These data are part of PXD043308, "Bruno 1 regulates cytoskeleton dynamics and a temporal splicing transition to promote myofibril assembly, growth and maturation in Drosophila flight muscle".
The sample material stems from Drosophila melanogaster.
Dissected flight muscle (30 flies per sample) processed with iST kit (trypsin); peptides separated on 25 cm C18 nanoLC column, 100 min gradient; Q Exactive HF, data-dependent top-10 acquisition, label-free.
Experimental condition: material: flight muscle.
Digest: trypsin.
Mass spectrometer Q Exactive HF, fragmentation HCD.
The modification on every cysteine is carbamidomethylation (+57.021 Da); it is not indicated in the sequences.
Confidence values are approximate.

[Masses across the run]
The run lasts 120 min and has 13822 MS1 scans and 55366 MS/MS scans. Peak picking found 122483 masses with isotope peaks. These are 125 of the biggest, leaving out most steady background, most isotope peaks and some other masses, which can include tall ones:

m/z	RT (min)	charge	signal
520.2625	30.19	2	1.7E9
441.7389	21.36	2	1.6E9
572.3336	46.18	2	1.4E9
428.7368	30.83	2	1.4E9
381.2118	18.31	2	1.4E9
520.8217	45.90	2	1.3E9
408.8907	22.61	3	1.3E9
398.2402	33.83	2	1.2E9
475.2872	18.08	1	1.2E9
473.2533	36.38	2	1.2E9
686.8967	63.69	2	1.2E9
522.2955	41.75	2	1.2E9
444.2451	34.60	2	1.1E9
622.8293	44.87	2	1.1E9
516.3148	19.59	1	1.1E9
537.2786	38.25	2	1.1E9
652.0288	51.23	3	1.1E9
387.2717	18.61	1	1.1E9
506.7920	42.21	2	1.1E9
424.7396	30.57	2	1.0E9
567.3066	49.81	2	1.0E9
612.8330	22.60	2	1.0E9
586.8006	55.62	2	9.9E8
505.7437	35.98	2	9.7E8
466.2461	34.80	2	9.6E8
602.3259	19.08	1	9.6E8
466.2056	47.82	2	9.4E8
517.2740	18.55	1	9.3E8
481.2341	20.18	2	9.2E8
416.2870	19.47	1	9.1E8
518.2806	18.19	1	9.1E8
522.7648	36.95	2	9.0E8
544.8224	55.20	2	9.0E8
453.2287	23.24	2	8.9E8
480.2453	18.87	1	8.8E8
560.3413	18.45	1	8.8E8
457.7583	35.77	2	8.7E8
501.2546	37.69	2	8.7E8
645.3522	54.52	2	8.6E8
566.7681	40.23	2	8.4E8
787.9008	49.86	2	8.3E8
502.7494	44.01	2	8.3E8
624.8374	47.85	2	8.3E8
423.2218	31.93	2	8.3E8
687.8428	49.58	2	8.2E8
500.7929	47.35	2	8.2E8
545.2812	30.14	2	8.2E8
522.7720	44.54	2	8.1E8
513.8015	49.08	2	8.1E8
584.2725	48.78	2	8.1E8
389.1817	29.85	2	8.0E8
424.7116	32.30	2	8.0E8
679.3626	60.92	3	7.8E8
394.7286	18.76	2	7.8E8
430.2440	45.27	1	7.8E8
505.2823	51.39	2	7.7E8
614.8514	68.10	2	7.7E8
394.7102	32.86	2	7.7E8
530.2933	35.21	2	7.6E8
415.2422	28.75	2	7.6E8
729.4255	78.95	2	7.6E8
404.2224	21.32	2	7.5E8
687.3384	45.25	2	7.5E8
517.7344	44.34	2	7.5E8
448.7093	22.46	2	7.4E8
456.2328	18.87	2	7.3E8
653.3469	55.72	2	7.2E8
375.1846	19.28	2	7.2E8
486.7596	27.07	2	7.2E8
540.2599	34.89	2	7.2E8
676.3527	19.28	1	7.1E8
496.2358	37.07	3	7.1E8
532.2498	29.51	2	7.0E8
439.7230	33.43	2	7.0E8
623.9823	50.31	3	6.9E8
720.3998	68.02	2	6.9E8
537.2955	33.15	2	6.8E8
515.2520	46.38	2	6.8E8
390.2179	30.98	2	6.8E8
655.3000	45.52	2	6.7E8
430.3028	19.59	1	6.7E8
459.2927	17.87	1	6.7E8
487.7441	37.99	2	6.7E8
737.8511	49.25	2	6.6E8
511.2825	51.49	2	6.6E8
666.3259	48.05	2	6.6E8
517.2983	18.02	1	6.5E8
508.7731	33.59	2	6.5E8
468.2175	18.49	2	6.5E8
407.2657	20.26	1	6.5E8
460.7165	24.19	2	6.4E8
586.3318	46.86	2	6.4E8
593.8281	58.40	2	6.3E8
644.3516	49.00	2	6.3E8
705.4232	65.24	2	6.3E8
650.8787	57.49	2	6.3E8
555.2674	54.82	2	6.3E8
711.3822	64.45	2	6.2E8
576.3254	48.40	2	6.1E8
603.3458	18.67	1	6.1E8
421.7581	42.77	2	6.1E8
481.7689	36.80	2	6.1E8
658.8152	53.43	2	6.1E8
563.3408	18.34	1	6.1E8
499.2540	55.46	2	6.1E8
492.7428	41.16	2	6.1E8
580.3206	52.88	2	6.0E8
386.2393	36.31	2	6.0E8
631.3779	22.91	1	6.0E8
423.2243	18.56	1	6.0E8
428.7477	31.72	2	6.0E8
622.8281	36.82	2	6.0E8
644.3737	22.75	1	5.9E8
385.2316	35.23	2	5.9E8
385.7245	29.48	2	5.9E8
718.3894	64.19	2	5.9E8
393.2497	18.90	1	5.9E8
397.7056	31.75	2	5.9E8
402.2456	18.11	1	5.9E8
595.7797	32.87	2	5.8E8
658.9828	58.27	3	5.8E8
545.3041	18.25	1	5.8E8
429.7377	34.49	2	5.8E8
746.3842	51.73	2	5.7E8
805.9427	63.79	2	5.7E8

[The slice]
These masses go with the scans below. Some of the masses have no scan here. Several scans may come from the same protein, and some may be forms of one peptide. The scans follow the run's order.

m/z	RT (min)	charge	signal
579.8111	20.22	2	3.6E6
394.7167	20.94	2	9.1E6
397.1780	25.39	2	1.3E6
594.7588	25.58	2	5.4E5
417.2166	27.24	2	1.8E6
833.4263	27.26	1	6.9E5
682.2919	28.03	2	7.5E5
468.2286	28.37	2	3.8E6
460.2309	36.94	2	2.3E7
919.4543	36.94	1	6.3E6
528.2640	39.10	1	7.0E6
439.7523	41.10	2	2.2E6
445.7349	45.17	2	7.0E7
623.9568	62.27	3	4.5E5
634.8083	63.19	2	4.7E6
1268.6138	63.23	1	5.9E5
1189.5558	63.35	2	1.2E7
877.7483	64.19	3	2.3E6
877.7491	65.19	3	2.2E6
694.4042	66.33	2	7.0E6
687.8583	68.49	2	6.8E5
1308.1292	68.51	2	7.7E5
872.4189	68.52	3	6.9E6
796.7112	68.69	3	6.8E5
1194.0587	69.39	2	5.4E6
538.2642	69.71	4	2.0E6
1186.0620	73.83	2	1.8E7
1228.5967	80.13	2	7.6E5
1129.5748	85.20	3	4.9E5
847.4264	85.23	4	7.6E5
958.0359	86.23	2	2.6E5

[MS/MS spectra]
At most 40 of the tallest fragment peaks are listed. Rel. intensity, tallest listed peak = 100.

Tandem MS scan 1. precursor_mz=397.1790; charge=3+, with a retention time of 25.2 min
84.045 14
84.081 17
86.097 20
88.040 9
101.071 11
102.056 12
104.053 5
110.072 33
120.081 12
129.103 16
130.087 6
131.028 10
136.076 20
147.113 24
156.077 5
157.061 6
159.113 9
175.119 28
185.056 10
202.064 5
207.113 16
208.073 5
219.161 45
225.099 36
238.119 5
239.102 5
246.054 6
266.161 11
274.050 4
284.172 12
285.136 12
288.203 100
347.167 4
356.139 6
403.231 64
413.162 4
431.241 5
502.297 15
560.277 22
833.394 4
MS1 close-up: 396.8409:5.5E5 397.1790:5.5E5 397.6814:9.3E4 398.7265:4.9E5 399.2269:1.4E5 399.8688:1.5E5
Putative IDs: {"SHMGEDTFHK selected as M+1": "very high, 99%"}
Protein: CAAX prenyl protease (ste24a, Q7K172)
Assigned peaks: {"E-H2O immonium": 84.045, "K-NH3 immonium": 84.081, "D immonium": 88.040, "E immonium": 102.056, "M immonium": 104.053, "H immonium": 110.072, "F immonium": 120.081, "y1-H2O": 129.103, "y1-NH3": 130.087, "y1": 147.113, "b2": 225.099, "y2-H2O": 266.161, "y2": 284.172, "b3": 356.139, "b4": 413.162, "y3": 431.241}

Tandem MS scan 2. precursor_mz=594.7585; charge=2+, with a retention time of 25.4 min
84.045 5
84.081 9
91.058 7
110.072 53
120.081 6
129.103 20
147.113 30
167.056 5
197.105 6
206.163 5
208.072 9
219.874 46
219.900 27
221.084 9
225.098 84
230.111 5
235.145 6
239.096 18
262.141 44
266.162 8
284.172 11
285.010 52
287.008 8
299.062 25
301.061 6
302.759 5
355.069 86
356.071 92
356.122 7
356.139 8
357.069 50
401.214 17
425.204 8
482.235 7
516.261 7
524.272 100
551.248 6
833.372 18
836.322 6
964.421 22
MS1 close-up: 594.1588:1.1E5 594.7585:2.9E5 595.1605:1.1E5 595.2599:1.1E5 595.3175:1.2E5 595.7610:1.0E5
Putative IDs: {"SHMGEDTFHK": "very high, 99%"}
Protein: CAAX prenyl protease (ste24a, Q7K172)
Assigned peaks: {"E-H2O immonium": 84.045, "K-NH3 immonium": 84.081, "H immonium": 110.072, "F immonium": 120.081, "y1-H2O": 129.103, "y1": 147.113, "a2": 197.105, "b2": 225.098, "y2-H2O": 266.162, "y2": 284.172, "b3": 356.139, "y9 2+": 551.248, "y7": 833.372, "y8": 964.421}

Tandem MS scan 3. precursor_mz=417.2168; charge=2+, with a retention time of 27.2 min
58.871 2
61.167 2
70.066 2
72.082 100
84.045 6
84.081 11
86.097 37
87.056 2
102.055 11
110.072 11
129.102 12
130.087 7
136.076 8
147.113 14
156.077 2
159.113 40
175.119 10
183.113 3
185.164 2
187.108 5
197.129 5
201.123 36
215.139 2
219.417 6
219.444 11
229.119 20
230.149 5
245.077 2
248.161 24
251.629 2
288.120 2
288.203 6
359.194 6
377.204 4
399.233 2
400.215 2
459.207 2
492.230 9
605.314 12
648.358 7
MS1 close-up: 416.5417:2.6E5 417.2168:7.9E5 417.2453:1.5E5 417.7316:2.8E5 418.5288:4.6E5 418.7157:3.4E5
Putative IDs: {"VEIDETK": "very high, 99%"}
Protein: Integrin beta-PS (mys, P11584)
Assigned peaks: {"V immonium": 72.082, "E-H2O immonium": 84.045, "K-NH3 immonium": 84.081, "L/I immonium": 86.097, "E immonium": 102.055, "y1-H2O": 129.102, "y1-NH3": 130.087, "y1": 147.113, "a2": 201.123, "b2": 229.119, "y2-H2O": 230.149, "internal DE": 245.077, "y2": 248.161, "y3-H2O": 359.194, "y3": 377.204, "internal IDET": 459.207, "y4": 492.230, "y5": 605.314}

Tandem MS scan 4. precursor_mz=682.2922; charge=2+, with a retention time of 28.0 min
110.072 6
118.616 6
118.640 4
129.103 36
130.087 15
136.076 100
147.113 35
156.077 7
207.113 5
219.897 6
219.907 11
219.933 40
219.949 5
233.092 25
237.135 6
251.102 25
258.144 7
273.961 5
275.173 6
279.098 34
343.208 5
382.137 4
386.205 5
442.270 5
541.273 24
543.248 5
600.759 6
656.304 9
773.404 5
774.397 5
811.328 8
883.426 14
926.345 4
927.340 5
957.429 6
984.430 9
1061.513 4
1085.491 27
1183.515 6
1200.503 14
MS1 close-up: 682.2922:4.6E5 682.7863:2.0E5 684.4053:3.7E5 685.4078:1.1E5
Putative IDs: {"YDSDNLDHEQK": "very high, 99%"}
Protein: LD01482p (Elmod, Q9VI65)
Assigned peaks: {"H immonium": 110.072, "y1-H2O": 129.103, "y1-NH3": 130.087, "Y immonium": 136.076, "y1": 147.113, "a2": 251.102, "y2-NH3": 258.144, "y2": 275.173, "b2": 279.098, "internal DHE": 382.137, "y3-H2O": 386.205, "y4": 541.273, "y9 2+": 543.248, "y10 2+": 600.759, "y5": 656.304, "y7": 883.426, "y9": 1085.491, "y10": 1200.503}

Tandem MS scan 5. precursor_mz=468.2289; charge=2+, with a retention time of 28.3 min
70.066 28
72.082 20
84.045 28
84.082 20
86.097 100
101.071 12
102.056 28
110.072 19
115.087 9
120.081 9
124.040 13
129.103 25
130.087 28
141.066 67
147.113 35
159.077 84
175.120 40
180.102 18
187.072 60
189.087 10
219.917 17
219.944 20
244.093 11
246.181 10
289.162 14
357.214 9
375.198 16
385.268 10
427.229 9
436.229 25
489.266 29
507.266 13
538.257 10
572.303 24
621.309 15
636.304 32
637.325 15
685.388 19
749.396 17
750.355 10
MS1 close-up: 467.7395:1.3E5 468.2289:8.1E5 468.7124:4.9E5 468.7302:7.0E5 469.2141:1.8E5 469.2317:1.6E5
Putative IDs: {"GELM[Oxidation]DQVK": "very high, 99%"}
Protein: Mitochondrial import inner membrane translocase subunit (Dmel\CG34132, Q0E8V7)
Assigned peaks: {"V immonium": 72.082, "E-H2O immonium": 84.045, "K-NH3 immonium": 84.082, "L/I immonium": 86.097, "Q immonium": 101.071, "E immonium": 102.056, "y1-H2O": 129.103, "y1-NH3": 130.087, "y1": 147.113, "a2": 159.077, "b2": 187.072, "internal DQ": 244.093, "y2": 246.181, "y3-NH3": 357.214, "y6 2+": 375.198, "precursor-CH4SO 2+": 436.229, "y4": 489.266, "y5-CH4SO": 572.303, "y5": 636.304, "y6-CH4SO": 685.388}

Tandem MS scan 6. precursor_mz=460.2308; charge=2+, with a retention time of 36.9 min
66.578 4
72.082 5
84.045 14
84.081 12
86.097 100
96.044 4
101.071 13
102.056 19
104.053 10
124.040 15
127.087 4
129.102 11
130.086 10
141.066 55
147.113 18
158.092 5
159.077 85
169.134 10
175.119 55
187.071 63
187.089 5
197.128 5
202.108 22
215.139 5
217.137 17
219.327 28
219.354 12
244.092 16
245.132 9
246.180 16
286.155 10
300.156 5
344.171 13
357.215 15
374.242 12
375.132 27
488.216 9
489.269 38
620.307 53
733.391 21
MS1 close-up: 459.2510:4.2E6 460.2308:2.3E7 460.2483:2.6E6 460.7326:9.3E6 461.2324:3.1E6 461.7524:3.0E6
Against scan 5, this peptide measures about 16.00 Da lighter. The peaks in common include that scan's b2, y1, y2 and y4. Shifted by that mass: scan 5's y5 to 620.307.
Putative IDs: {"GELMDQVK": "very high, 99%"}
Protein: Mitochondrial import inner membrane translocase subunit (Dmel\CG34132, Q0E8V7)
Assigned peaks: {"V immonium": 72.082, "E-H2O immonium": 84.045, "K-NH3 immonium": 84.081, "L/I immonium": 86.097, "Q immonium": 101.071, "E immonium": 102.056, "M immonium": 104.053, "y1-H2O": 129.102, "y1-NH3": 130.086, "y1": 147.113, "a2": 159.077, "b2": 187.071, "internal LM-CO": 217.137, "internal DQ": 244.092, "internal LM": 245.132, "y2": 246.180, "b3": 300.156, "y3-NH3": 357.215, "y3": 374.242, "internal MDQ": 375.132, "internal LMDQ": 488.216, "y4": 489.269, "y5": 620.307, "y6": 733.391}

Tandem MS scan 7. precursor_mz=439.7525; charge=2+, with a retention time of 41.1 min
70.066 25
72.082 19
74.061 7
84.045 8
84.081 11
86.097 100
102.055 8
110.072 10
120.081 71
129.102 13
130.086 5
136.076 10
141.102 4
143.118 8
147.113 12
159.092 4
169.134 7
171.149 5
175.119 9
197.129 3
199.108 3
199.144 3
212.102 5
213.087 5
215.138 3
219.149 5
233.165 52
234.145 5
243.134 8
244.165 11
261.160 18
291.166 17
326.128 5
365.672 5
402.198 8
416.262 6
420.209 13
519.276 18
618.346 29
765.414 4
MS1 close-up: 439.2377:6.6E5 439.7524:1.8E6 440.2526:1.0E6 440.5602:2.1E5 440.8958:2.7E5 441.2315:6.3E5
Putative IDs: {"LFVVEGSK": "very high, 99%"}
Protein: CAAX prenyl protease (ste24a, Q7K172)
Assigned peaks: {"V immonium": 72.082, "E-H2O immonium": 84.045, "K-NH3 immonium": 84.081, "L/I immonium": 86.097, "E immonium": 102.055, "F immonium": 120.081, "y1-H2O": 129.102, "y1-NH3": 130.086, "y1": 147.113, "internal VV-CO": 171.149, "internal VV": 199.144, "a2": 233.165, "y2": 234.145, "b2": 261.160, "y3": 291.166, "y4-H2O": 402.198, "y4": 420.209, "y5": 519.276, "y6": 618.346, "y7": 765.414}

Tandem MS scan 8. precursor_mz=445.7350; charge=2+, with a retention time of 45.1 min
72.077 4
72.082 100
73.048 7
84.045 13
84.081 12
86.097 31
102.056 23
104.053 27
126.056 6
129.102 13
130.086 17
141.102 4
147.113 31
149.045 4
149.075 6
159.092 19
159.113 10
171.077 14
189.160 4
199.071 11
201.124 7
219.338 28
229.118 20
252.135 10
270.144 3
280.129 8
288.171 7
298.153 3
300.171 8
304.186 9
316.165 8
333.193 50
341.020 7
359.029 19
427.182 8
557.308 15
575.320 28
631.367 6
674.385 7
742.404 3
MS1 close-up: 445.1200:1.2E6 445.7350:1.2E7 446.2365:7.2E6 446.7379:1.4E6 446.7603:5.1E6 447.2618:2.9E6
Putative IDs: {"ESVEIWK": "moderate, 80%"}
Protein: NADH dehydrogenase [ubiquinone] 1 alpha subcomplex subunit 6 (ND-B14, Q7JZK1), if the peptide is right
Assigned peaks: {"V immonium": 72.082, "E-H2O immonium": 84.045, "K-NH3 immonium": 84.081, "L/I immonium": 86.097, "a1": 102.056, "y1-H2O": 129.102, "y1-NH3": 130.086, "y1": 147.113, "W immonium": 159.092, "b2-H2O": 199.071, "internal VE-CO": 201.124, "internal VE": 229.118, "internal IW": 300.171, "y2-NH3": 316.165, "y2": 333.193, "b4-H2O": 427.182, "y4-H2O": 557.308, "y4": 575.320, "y5": 674.385}

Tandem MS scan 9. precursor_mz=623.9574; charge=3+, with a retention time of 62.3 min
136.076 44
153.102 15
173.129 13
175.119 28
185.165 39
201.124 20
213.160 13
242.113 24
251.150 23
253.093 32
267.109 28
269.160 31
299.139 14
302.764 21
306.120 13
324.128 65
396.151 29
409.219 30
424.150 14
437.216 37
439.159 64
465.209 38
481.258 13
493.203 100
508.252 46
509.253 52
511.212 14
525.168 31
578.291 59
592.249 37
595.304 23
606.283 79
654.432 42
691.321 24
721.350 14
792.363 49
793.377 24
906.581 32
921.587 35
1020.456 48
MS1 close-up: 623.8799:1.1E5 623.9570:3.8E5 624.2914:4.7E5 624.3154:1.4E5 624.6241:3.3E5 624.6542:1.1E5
Putative IDs: {"IVMDYDIPMTVEQCR": "high, 90%"}
Protein: NADH dehydrogenase [ubiquinone] 1 alpha subcomplex subunit 6 (ND-B14, Q7JZK1)
Assigned peaks: {"Y immonium": 136.076, "y1": 175.119, "a2": 185.165, "b2": 213.160, "internal MDYD": 525.168, "y4": 592.249, "y5": 691.321, "y6": 792.363, "y8": 1020.456}

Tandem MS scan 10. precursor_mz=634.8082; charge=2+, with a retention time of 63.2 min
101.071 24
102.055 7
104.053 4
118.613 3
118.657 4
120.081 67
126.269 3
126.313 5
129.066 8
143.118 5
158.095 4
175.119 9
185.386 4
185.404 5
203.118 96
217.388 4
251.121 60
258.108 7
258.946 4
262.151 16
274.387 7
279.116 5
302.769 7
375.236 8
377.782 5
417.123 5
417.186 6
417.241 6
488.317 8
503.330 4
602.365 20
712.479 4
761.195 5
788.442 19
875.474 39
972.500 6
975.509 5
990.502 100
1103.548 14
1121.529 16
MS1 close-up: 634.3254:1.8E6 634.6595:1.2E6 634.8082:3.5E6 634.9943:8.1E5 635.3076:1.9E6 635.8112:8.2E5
Putative IDs: {"FMDSWNLISR": "very high, 99%"}
Protein: Mitochondrial import inner membrane translocase subunit (Dmel\CG34132, Q0E8V7)
Assigned peaks: {"M immonium": 104.053, "F immonium": 120.081, "y1": 175.119, "a2": 251.121, "y2": 262.151, "b2": 279.116, "y3": 375.236, "y4": 488.317, "y5": 602.365, "y6": 788.442, "y7": 875.474, "y8": 990.502}

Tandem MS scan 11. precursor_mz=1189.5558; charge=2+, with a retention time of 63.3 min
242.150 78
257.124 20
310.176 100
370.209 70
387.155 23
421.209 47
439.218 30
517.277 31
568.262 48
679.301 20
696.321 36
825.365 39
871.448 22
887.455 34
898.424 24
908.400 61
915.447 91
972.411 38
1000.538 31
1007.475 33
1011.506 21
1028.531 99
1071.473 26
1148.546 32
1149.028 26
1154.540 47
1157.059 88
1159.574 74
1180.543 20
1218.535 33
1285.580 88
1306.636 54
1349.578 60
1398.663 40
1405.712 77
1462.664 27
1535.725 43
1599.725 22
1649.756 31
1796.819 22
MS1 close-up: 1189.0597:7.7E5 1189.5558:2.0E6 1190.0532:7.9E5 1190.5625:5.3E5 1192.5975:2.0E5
Putative IDs: no reliable match

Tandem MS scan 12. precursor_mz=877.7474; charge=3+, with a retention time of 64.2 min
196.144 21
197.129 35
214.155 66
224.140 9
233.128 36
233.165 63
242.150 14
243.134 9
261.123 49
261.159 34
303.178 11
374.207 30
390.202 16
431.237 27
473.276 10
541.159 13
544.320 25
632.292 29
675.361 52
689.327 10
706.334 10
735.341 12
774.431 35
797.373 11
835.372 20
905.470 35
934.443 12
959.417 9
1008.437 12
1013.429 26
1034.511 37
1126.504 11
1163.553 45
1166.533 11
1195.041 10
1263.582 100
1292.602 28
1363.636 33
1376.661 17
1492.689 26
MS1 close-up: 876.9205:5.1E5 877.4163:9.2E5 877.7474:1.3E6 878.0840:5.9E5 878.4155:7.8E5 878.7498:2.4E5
Putative IDs: {"QIPYIVM[Oxidation]DYDIPMTVEQCRDK selected as M+1": "high, 90%"}
Protein: NADH dehydrogenase [ubiquinone] 1 alpha subcomplex subunit 6 (ND-B14, Q7JZK1)
Assigned peaks: {"a2": 214.155, "b2-H2O": 224.140, "b2": 242.150, "internal IPY": 374.207, "internal PYIV": 473.276, "internal M[Oxidation]DYD": 541.159, "y10 2+": 632.292, "y5": 706.334, "internal PYIVM[Oxidation]D": 735.341, "y6": 835.372, "y7": 934.443, "y16 2+": 1008.437, "y9": 1166.533, "y19 2+": 1195.041, "y10": 1263.582, "y11": 1376.661}

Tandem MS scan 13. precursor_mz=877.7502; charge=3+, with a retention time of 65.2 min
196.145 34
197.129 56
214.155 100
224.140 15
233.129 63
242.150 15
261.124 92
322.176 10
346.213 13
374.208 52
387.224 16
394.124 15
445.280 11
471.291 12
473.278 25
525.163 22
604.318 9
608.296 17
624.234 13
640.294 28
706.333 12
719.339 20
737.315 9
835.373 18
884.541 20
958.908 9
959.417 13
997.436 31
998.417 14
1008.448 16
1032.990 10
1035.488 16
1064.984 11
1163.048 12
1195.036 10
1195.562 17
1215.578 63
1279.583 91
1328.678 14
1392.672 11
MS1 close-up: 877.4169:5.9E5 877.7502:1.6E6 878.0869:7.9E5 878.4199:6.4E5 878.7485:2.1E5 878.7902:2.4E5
Putative IDs: {"QIPYIVMDYDIPM[Oxidation]TVEQCRDK selected as M+1": "high, 90%"}
Protein: NADH dehydrogenase [ubiquinone] 1 alpha subcomplex subunit 6 (ND-B14, Q7JZK1)
Assigned peaks: {"a2": 214.155, "b2-H2O": 224.140, "b2": 242.150, "b3-NH3": 322.176, "internal IPY": 374.208, "internal DYD": 394.124, "internal PYIV": 473.278, "internal MDYD": 525.163, "internal PYIVM": 604.318, "y10-CH4SO 2+": 608.296, "y10 2+": 640.294, "y5": 706.333, "internal PYIVMD": 719.339, "y6": 835.373, "y15 2+": 958.908, "y15 2+ M+1": 959.417, "y16 2+": 1008.448, "y17-CH4SO 2+": 1032.990, "y8": 1035.488, "y17 2+": 1064.984, "y19-CH4SO 2+": 1163.048, "y19 2+": 1195.036, "y10-CH4SO": 1215.578, "y10": 1279.583, "y11": 1392.672}

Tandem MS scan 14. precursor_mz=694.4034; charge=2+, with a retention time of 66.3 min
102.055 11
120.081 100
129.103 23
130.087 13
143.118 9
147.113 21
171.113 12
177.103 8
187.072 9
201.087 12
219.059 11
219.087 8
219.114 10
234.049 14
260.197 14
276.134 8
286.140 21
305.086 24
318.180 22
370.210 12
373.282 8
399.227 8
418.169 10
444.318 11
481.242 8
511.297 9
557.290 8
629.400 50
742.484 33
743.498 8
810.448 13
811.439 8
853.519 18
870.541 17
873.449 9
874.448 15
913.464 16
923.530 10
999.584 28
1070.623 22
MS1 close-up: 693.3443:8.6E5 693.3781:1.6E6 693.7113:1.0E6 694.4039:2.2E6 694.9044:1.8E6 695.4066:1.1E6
Putative IDs: {"LGFAEQLGQALIK": "very high, 99%"}
Protein: CAAX prenyl protease (ste24a, Q7K172)
Assigned peaks: {"E immonium": 102.055, "F immonium": 120.081, "y1-H2O": 129.103, "y1-NH3": 130.087, "a2": 143.118, "y1": 147.113, "b2": 171.113, "internal AE": 201.087, "internal FA": 219.114, "y2": 260.197, "internal GFA": 276.134, "b3": 318.180, "internal LGQA": 370.210, "y3": 373.282, "y4": 444.318, "y6": 629.400, "y7": 742.484, "y8-NH3": 853.519, "y8": 870.541, "y9": 999.584, "y10": 1070.623}

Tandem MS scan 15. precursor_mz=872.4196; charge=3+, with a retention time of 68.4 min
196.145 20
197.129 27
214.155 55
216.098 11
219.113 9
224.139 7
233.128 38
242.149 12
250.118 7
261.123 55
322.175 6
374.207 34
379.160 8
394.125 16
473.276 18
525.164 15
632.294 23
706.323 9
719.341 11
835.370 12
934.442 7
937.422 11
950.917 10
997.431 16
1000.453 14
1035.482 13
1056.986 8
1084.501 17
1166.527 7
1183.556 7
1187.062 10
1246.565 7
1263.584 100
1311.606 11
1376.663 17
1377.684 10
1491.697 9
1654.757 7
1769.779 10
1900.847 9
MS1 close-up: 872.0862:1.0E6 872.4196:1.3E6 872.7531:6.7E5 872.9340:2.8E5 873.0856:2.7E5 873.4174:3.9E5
Putative IDs: {"QIPYIVMDYDIPMTVEQCRDK selected as M+1": "very high, 99%"}
Protein: NADH dehydrogenase [ubiquinone] 1 alpha subcomplex subunit 6 (ND-B14, Q7JZK1)
Assigned peaks: {"a2": 214.155, "b2-H2O": 224.139, "internal PY-CO": 233.128, "b2": 242.149, "internal PY": 261.123, "b3-NH3": 322.175, "internal IPY": 374.207, "internal DYD": 394.125, "internal PYIV": 473.276, "internal MDYD": 525.164, "y10 2+": 632.294, "y5": 706.323, "internal PYIVMD": 719.341, "y6": 835.370, "y7": 934.442, "y15 2+": 950.917, "y16 2+": 1000.453, "y8": 1035.482, "y17 2+": 1056.986, "y9": 1166.527, "y19 2+": 1187.062, "y10-NH3": 1246.565, "y10": 1263.584, "y11": 1376.663, "y12": 1491.697, "y13": 1654.757, "y14": 1769.779, "y15": 1900.847}

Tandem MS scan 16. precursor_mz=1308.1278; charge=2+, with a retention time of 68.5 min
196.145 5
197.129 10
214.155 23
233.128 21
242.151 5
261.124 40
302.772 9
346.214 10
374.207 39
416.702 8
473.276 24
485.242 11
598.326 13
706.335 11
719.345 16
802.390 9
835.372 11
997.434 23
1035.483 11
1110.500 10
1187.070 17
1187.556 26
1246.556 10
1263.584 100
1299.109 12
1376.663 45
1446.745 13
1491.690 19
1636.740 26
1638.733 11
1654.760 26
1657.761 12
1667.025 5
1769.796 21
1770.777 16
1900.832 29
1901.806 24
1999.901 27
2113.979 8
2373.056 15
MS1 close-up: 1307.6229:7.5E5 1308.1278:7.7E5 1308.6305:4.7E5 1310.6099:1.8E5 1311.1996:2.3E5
Putative IDs: {"QIPYIVMDYDIPMTVEQCRDK selected as M+1": "very high, 99%"}
Protein: NADH dehydrogenase [ubiquinone] 1 alpha subcomplex subunit 6 (ND-B14, Q7JZK1)
Assigned peaks: {"a2": 214.155, "internal PY-CO": 233.128, "b2": 242.151, "internal PY": 261.124, "internal IPY": 374.207, "internal PYIV": 473.276, "b4-NH3": 485.242, "b5-NH3": 598.326, "y5": 706.335, "internal PYIVMD": 719.345, "y6": 835.372, "y8": 1035.483, "y19 2+": 1187.070, "y10-NH3": 1246.556, "y10": 1263.584, "precursor-NH3 2+": 1299.109, "y11": 1376.663, "y12": 1491.690, "y13-H2O": 1636.740, "y13": 1654.760, "y14": 1769.796, "y15": 1900.832, "y16": 1999.901, "y19": 2373.056}

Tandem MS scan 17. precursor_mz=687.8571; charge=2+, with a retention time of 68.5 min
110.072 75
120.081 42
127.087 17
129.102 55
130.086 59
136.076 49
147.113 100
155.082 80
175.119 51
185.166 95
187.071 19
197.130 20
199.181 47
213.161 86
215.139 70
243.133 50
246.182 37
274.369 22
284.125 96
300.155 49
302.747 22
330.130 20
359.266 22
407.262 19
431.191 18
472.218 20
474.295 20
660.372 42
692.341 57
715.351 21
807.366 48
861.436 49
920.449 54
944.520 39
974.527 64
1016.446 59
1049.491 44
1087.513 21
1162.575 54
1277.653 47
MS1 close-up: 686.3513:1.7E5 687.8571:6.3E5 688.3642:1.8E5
Putative IDs: {"PGEFNGLWDIVK": "very high, 99%"}
Protein: BcDNA.GH02431 (Dic1, Q9Y166)
Assigned peaks: {"F immonium": 120.081, "a2": 127.087, "y1-H2O": 129.102, "y1-NH3": 130.086, "y1": 147.113, "b2": 155.082, "y2": 246.182, "b3": 284.125, "y3": 359.266, "b4": 431.191, "internal GLWD": 472.218, "y4": 474.295, "y5": 660.372, "y8": 944.520, "b9": 1016.446, "y11": 1277.653}

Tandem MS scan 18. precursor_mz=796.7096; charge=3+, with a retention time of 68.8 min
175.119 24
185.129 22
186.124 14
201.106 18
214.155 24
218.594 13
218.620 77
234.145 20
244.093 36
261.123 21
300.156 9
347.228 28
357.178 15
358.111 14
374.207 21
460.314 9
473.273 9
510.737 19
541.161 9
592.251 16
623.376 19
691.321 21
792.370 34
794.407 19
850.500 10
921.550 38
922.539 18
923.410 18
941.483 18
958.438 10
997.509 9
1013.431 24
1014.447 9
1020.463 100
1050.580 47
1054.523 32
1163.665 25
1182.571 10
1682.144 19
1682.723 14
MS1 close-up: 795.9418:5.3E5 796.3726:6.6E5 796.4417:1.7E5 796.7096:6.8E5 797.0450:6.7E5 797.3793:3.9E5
Putative IDs: {"QIPYIVM[Oxidation]DYDIPMTVEQCR selected as M+1": "high, 90%"}
Protein: NADH dehydrogenase [ubiquinone] 1 alpha subcomplex subunit 6 (ND-B14, Q7JZK1)
Assigned peaks: {"y1": 175.119, "a2": 214.155, "internal VEQ": 357.178, "internal IPY": 374.207, "y8 2+": 510.737, "internal M[Oxidation]DYD": 541.161, "y4": 592.251, "y5": 691.321, "y6": 792.370, "y7": 923.410, "y8": 1020.463}

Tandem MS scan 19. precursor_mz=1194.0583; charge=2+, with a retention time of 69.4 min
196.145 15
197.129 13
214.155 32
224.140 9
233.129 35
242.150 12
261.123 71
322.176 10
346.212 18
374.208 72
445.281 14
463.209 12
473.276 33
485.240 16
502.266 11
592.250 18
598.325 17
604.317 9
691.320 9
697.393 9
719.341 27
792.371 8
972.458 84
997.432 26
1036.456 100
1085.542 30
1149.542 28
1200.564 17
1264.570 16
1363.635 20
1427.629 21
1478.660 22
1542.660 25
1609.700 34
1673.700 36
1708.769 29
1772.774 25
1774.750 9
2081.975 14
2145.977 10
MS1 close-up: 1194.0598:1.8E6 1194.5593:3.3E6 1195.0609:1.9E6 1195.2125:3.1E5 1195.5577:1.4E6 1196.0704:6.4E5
Against scan 9, the neutral mass is about 517.25 Da heavier. Recurring here: scan 9's y4, y5 and y6.
Putative IDs: {"QIPYIVMDYDIPM[Oxidation]TVEQCR": "very high, 99%"}
Protein: NADH dehydrogenase [ubiquinone] 1 alpha subcomplex subunit 6 (ND-B14, Q7JZK1)
Assigned peaks: {"a2": 214.155, "b2-H2O": 224.140, "internal PY-CO": 233.129, "b2": 242.150, "internal PY": 261.123, "b3-NH3": 322.176, "internal IPY": 374.208, "y3": 463.209, "internal PYIV": 473.276, "b4-NH3": 485.240, "b4": 502.266, "y4": 592.250, "b5-NH3": 598.325, "internal PYIVM": 604.317, "y5": 691.320, "b6-NH3": 697.393, "internal PYIVMD": 719.341, "y6": 792.371, "y8-CH4SO": 972.458, "y8": 1036.456, "y9-CH4SO": 1085.542, "y9": 1149.542, "y10-CH4SO": 1200.564, "y10": 1264.570, "y11-CH4SO": 1363.635, "y11": 1427.629, "y12-CH4SO": 1478.660, "y12": 1542.660, "y13-CH4SO": 1609.700, "y13": 1673.700, "y14-CH4SO": 1708.769, "y14": 1772.774, "y17-CH4SO": 2081.975, "y17": 2145.977}

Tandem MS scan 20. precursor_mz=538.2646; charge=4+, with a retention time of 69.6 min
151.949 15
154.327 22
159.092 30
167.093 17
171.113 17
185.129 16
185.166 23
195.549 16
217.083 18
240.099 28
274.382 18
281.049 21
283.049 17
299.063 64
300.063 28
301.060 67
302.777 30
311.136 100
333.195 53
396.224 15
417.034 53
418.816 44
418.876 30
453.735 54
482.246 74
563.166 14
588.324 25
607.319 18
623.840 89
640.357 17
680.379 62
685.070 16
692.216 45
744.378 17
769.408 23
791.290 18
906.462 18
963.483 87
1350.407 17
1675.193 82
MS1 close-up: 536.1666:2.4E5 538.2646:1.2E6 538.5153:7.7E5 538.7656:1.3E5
Putative IDs: {"GCTDEEVLAVLGHELGHWK": "very high, 99%"}
Protein: CAAX prenyl protease (ste24a, Q7K172)
Assigned peaks: {"W immonium": 159.092, "internal AV": 171.113, "internal LA": 185.129, "internal TD": 217.083, "y2": 333.195, "y7 2+": 453.735, "y8 2+": 482.246, "y10 2+": 588.324, "y11 2+": 623.840, "y5": 640.357, "y12 2+": 680.379, "b6": 692.216, "y6": 769.408, "b7": 791.290, "y7": 906.462, "y8": 963.483}

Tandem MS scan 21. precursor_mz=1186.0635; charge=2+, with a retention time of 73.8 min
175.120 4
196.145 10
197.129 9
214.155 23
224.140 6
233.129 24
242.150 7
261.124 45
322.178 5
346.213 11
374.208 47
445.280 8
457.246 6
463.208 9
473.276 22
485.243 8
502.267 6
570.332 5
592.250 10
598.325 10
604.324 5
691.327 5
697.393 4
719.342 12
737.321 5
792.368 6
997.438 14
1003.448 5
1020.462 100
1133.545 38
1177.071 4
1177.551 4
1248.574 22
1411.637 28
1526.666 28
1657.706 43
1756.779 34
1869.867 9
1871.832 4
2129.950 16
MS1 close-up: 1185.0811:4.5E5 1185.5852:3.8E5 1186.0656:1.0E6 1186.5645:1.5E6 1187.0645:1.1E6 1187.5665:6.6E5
Compared with scan 19, the neutral mass is about 15.99 Da lighter. Shared peaks include that scan's b2, b4, y3, y4, y5 and y6. Shifted by that mass: scan 19's y8 to 1020.462, y9 to 1133.545, y10 to 1248.574, y11 to 1411.637, y12 to 1526.666.
Putative IDs: {"QIPYIVMDYDIPMTVEQCR": "very high, 99%"}
Protein: NADH dehydrogenase [ubiquinone] 1 alpha subcomplex subunit 6 (ND-B14, Q7JZK1)
Assigned peaks: {"y1": 175.120, "a2": 214.155, "b2-H2O": 224.140, "internal PY-CO": 233.129, "b2": 242.150, "internal PY": 261.124, "b3-NH3": 322.178, "internal IPY": 374.208, "y3": 463.208, "internal PYIV": 473.276, "b4-NH3": 485.243, "b4": 502.267, "y4": 592.250, "b5-NH3": 598.325, "y5": 691.327, "b6-NH3": 697.393, "internal PYIVMD": 719.342, "y6": 792.368, "y8": 1020.462, "y9": 1133.545, "precursor-NH3 2+": 1177.551, "y10": 1248.574, "y11": 1411.637, "y12": 1526.666, "y13": 1657.706, "y14": 1756.779, "y15": 1869.867}

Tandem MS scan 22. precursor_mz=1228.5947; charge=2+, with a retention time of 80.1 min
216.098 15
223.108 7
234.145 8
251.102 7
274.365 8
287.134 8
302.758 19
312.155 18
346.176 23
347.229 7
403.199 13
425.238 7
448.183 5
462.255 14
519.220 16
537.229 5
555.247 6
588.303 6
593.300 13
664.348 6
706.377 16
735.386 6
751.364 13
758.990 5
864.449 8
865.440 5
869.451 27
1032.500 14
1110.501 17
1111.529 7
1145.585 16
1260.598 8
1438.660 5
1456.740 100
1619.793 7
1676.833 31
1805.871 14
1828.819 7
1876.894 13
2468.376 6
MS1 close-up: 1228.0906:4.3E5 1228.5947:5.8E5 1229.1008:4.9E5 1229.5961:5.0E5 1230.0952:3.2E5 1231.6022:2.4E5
Putative IDs: {"ISYSQAEGYPVDLYYLMDLSK selected as M+1": "very high, 99%"}
Protein: Integrin beta-PS (mys, P11584)
Assigned peaks: {"internal SQ": 216.098, "internal SY-CO": 223.108, "y2": 234.145, "internal SY": 251.102, "internal SQA": 287.134, "internal PVD": 312.155, "b3-H2O": 346.176, "y3": 347.229, "internal PVDL": 425.238, "y4": 462.255, "internal DLYY": 555.247, "internal PVDLY": 588.303, "y5": 593.300, "y6": 706.377, "internal PVDLYY": 751.364, "y7": 869.451, "y8": 1032.500, "y9": 1145.585, "y10": 1260.598, "y12": 1456.740, "y13": 1619.793, "y14": 1676.833, "y15": 1805.871, "y16": 1876.894}

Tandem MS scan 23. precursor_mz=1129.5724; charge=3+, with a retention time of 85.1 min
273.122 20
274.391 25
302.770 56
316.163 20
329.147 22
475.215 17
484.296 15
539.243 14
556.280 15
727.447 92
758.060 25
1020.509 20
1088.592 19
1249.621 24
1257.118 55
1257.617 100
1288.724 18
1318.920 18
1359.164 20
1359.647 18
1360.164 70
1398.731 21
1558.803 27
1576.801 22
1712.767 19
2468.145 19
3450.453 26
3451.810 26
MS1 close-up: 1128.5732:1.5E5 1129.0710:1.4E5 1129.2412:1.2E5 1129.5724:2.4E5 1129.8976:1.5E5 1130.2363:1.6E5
Putative IDs: {"LNVDNLGFPVYDWLYSTWNHSHPTLLQR selected as M+1": "low, 55%"}
Protein: CAAX prenyl protease (ste24a, Q7K172), if the peptide is right
Assigned peaks: {"internal NVD": 329.147, "internal PVYD": 475.215, "b5-NH3": 539.243, "b5": 556.280, "y6": 727.447, "y9": 1088.592, "y20 2+": 1257.118, "y20 2+ M+1": 1257.617, "y22 2+": 1359.164, "y13-H2O": 1558.803, "y13": 1576.801}

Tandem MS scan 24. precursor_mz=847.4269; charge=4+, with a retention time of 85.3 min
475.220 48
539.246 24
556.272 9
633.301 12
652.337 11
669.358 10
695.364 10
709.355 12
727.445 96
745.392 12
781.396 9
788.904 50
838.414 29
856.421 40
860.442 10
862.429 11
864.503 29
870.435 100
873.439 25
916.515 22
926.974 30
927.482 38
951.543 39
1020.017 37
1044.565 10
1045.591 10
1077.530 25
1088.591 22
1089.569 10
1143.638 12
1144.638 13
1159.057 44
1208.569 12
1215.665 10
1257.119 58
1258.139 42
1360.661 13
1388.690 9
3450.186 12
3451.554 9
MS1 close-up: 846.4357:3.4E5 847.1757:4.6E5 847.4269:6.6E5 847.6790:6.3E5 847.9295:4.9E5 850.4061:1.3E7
Putative IDs: {"LNVDNLGFPVYDWLYSTWNHSHPTLLQR selected as M+1": "very high, 99%"}
Protein: CAAX prenyl protease (ste24a, Q7K172)
Assigned peaks: {"internal PVYD": 475.220, "b5-NH3": 539.246, "b5": 556.272, "b6-NH3": 652.337, "b6": 669.358, "b7-NH3": 709.355, "y6": 727.445, "y12 2+": 745.392, "y13 2+": 788.904, "y20 3+": 838.414, "b8-NH3": 856.421, "y7": 864.503, "y14 2+": 870.435, "b8": 873.439, "y15 2+": 926.974, "y15 2+ M+1": 927.482, "y8": 951.543, "y16 2+": 1020.017, "y17 2+": 1077.530, "y9": 1088.591, "y18 2+": 1159.057, "y20 2+": 1257.119}

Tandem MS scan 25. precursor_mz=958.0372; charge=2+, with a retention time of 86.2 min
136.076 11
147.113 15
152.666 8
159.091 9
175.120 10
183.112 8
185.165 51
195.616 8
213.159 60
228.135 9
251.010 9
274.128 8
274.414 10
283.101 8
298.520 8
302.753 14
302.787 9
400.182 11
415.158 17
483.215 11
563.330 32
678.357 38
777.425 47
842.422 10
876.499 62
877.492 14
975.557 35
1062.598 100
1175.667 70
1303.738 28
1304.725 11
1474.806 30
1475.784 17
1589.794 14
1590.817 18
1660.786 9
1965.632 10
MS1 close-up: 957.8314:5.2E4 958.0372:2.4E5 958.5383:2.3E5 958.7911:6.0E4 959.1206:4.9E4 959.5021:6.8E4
Putative IDs: {"VLLDGNQLSVVVDQLFR": "very high, 99%"}
Protein: Reduced ocelli, isoform B (rdo, X2J6K6)
Assigned peaks: {"y1": 175.120, "a2": 185.165, "b2": 213.159, "internal LDGN": 400.182, "internal DGNQ": 415.158, "y4": 563.330, "y5": 678.357, "y6": 777.425, "y7": 876.499, "y8": 975.557, "y9": 1062.598, "y10": 1175.667, "y11": 1303.738, "y13": 1474.806}

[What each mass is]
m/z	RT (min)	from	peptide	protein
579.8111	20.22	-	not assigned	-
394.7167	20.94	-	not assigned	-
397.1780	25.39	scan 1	SHMGEDTFHK selected as M+1	ste24a
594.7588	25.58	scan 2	SHMGEDTFHK	ste24a
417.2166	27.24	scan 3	VEIDETK	mys
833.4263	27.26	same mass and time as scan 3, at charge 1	VEIDETK	mys
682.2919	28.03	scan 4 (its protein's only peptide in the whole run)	YDSDNLDHEQK	Elmod (rests on one peptide)
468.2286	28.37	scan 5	GELM[Oxidation]DQVK	Mitochondrial import inner membrane translocase subunit (Q0E8V7)
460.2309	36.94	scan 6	GELMDQVK	Mitochondrial import inner membrane translocase subunit (Q0E8V7)
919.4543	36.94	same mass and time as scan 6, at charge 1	GELMDQVK	Mitochondrial import inner membrane translocase subunit (Q0E8V7)
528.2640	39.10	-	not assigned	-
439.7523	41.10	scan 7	LFVVEGSK	ste24a
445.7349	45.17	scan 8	ESVEIWK (uncertain)	ND-B14, if the peptide is right
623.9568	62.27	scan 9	IVMDYDIPMTVEQCR	ND-B14
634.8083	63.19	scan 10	FMDSWNLISR	Mitochondrial import inner membrane translocase subunit (Q0E8V7)
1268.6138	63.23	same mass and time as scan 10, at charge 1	FMDSWNLISR	Mitochondrial import inner membrane translocase subunit (Q0E8V7)
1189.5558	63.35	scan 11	not assigned	-
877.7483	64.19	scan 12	QIPYIVM[Oxidation]DYDIPMTVEQCRDK selected as M+1	ND-B14
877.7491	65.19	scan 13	QIPYIVMDYDIPM[Oxidation]TVEQCRDK selected as M+1	ND-B14
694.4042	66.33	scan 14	LGFAEQLGQALIK	ste24a
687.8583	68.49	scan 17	PGEFNGLWDIVK	Dic1
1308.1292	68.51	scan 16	QIPYIVMDYDIPMTVEQCRDK selected as M+1	ND-B14
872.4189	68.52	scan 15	QIPYIVMDYDIPMTVEQCRDK selected as M+1	ND-B14
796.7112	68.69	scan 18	QIPYIVM[Oxidation]DYDIPMTVEQCR selected as M+1	ND-B14
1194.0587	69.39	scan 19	QIPYIVMDYDIPM[Oxidation]TVEQCR	ND-B14
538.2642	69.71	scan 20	GCTDEEVLAVLGHELGHWK	ste24a
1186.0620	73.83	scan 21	QIPYIVMDYDIPMTVEQCR	ND-B14
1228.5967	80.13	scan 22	ISYSQAEGYPVDLYYLMDLSK selected as M+1	mys
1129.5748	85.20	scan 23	LNVDNLGFPVYDWLYSTWNHSHPTLLQR selected as M+1 (uncertain)	ste24a, if the peptide is right
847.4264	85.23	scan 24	LNVDNLGFPVYDWLYSTWNHSHPTLLQR selected as M+1	ste24a
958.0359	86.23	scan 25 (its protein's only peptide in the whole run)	VLLDGNQLSVVVDQLFR	rdo (rests on one peptide)

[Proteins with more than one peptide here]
- Scans 1, 2, 7, 14, 20 and 24: 5 peptides of CAAX prenyl protease (ste24a, Q7K172). These scans cover residues 47-56, 243-250, 294-312 and 397-437 of its 451 residues. Scan 23 may belong here too.
- Scans 3 and 22: 2 peptides of Integrin beta-PS (mys, P11584). These scans cover residues 175-195 and 730-736 of its 846 residues.
- Scans 5, 6 and 10: 2 peptides of Mitochondrial import inner membrane translocase subunit (Dmel\CG34132, Q0E8V7). These scans cover residues 9-16 and 62-71 of its 84 residues.
- Scans 9, 12, 13, 15, 16, 18, 19 and 21: 3 peptides of NADH dehydrogenase [ubiquinone] 1 alpha subcomplex subunit 6 (ND-B14, Q7JZK1). These scans cover residues 39-59 of its 124 residues. Scan 8 may belong here too.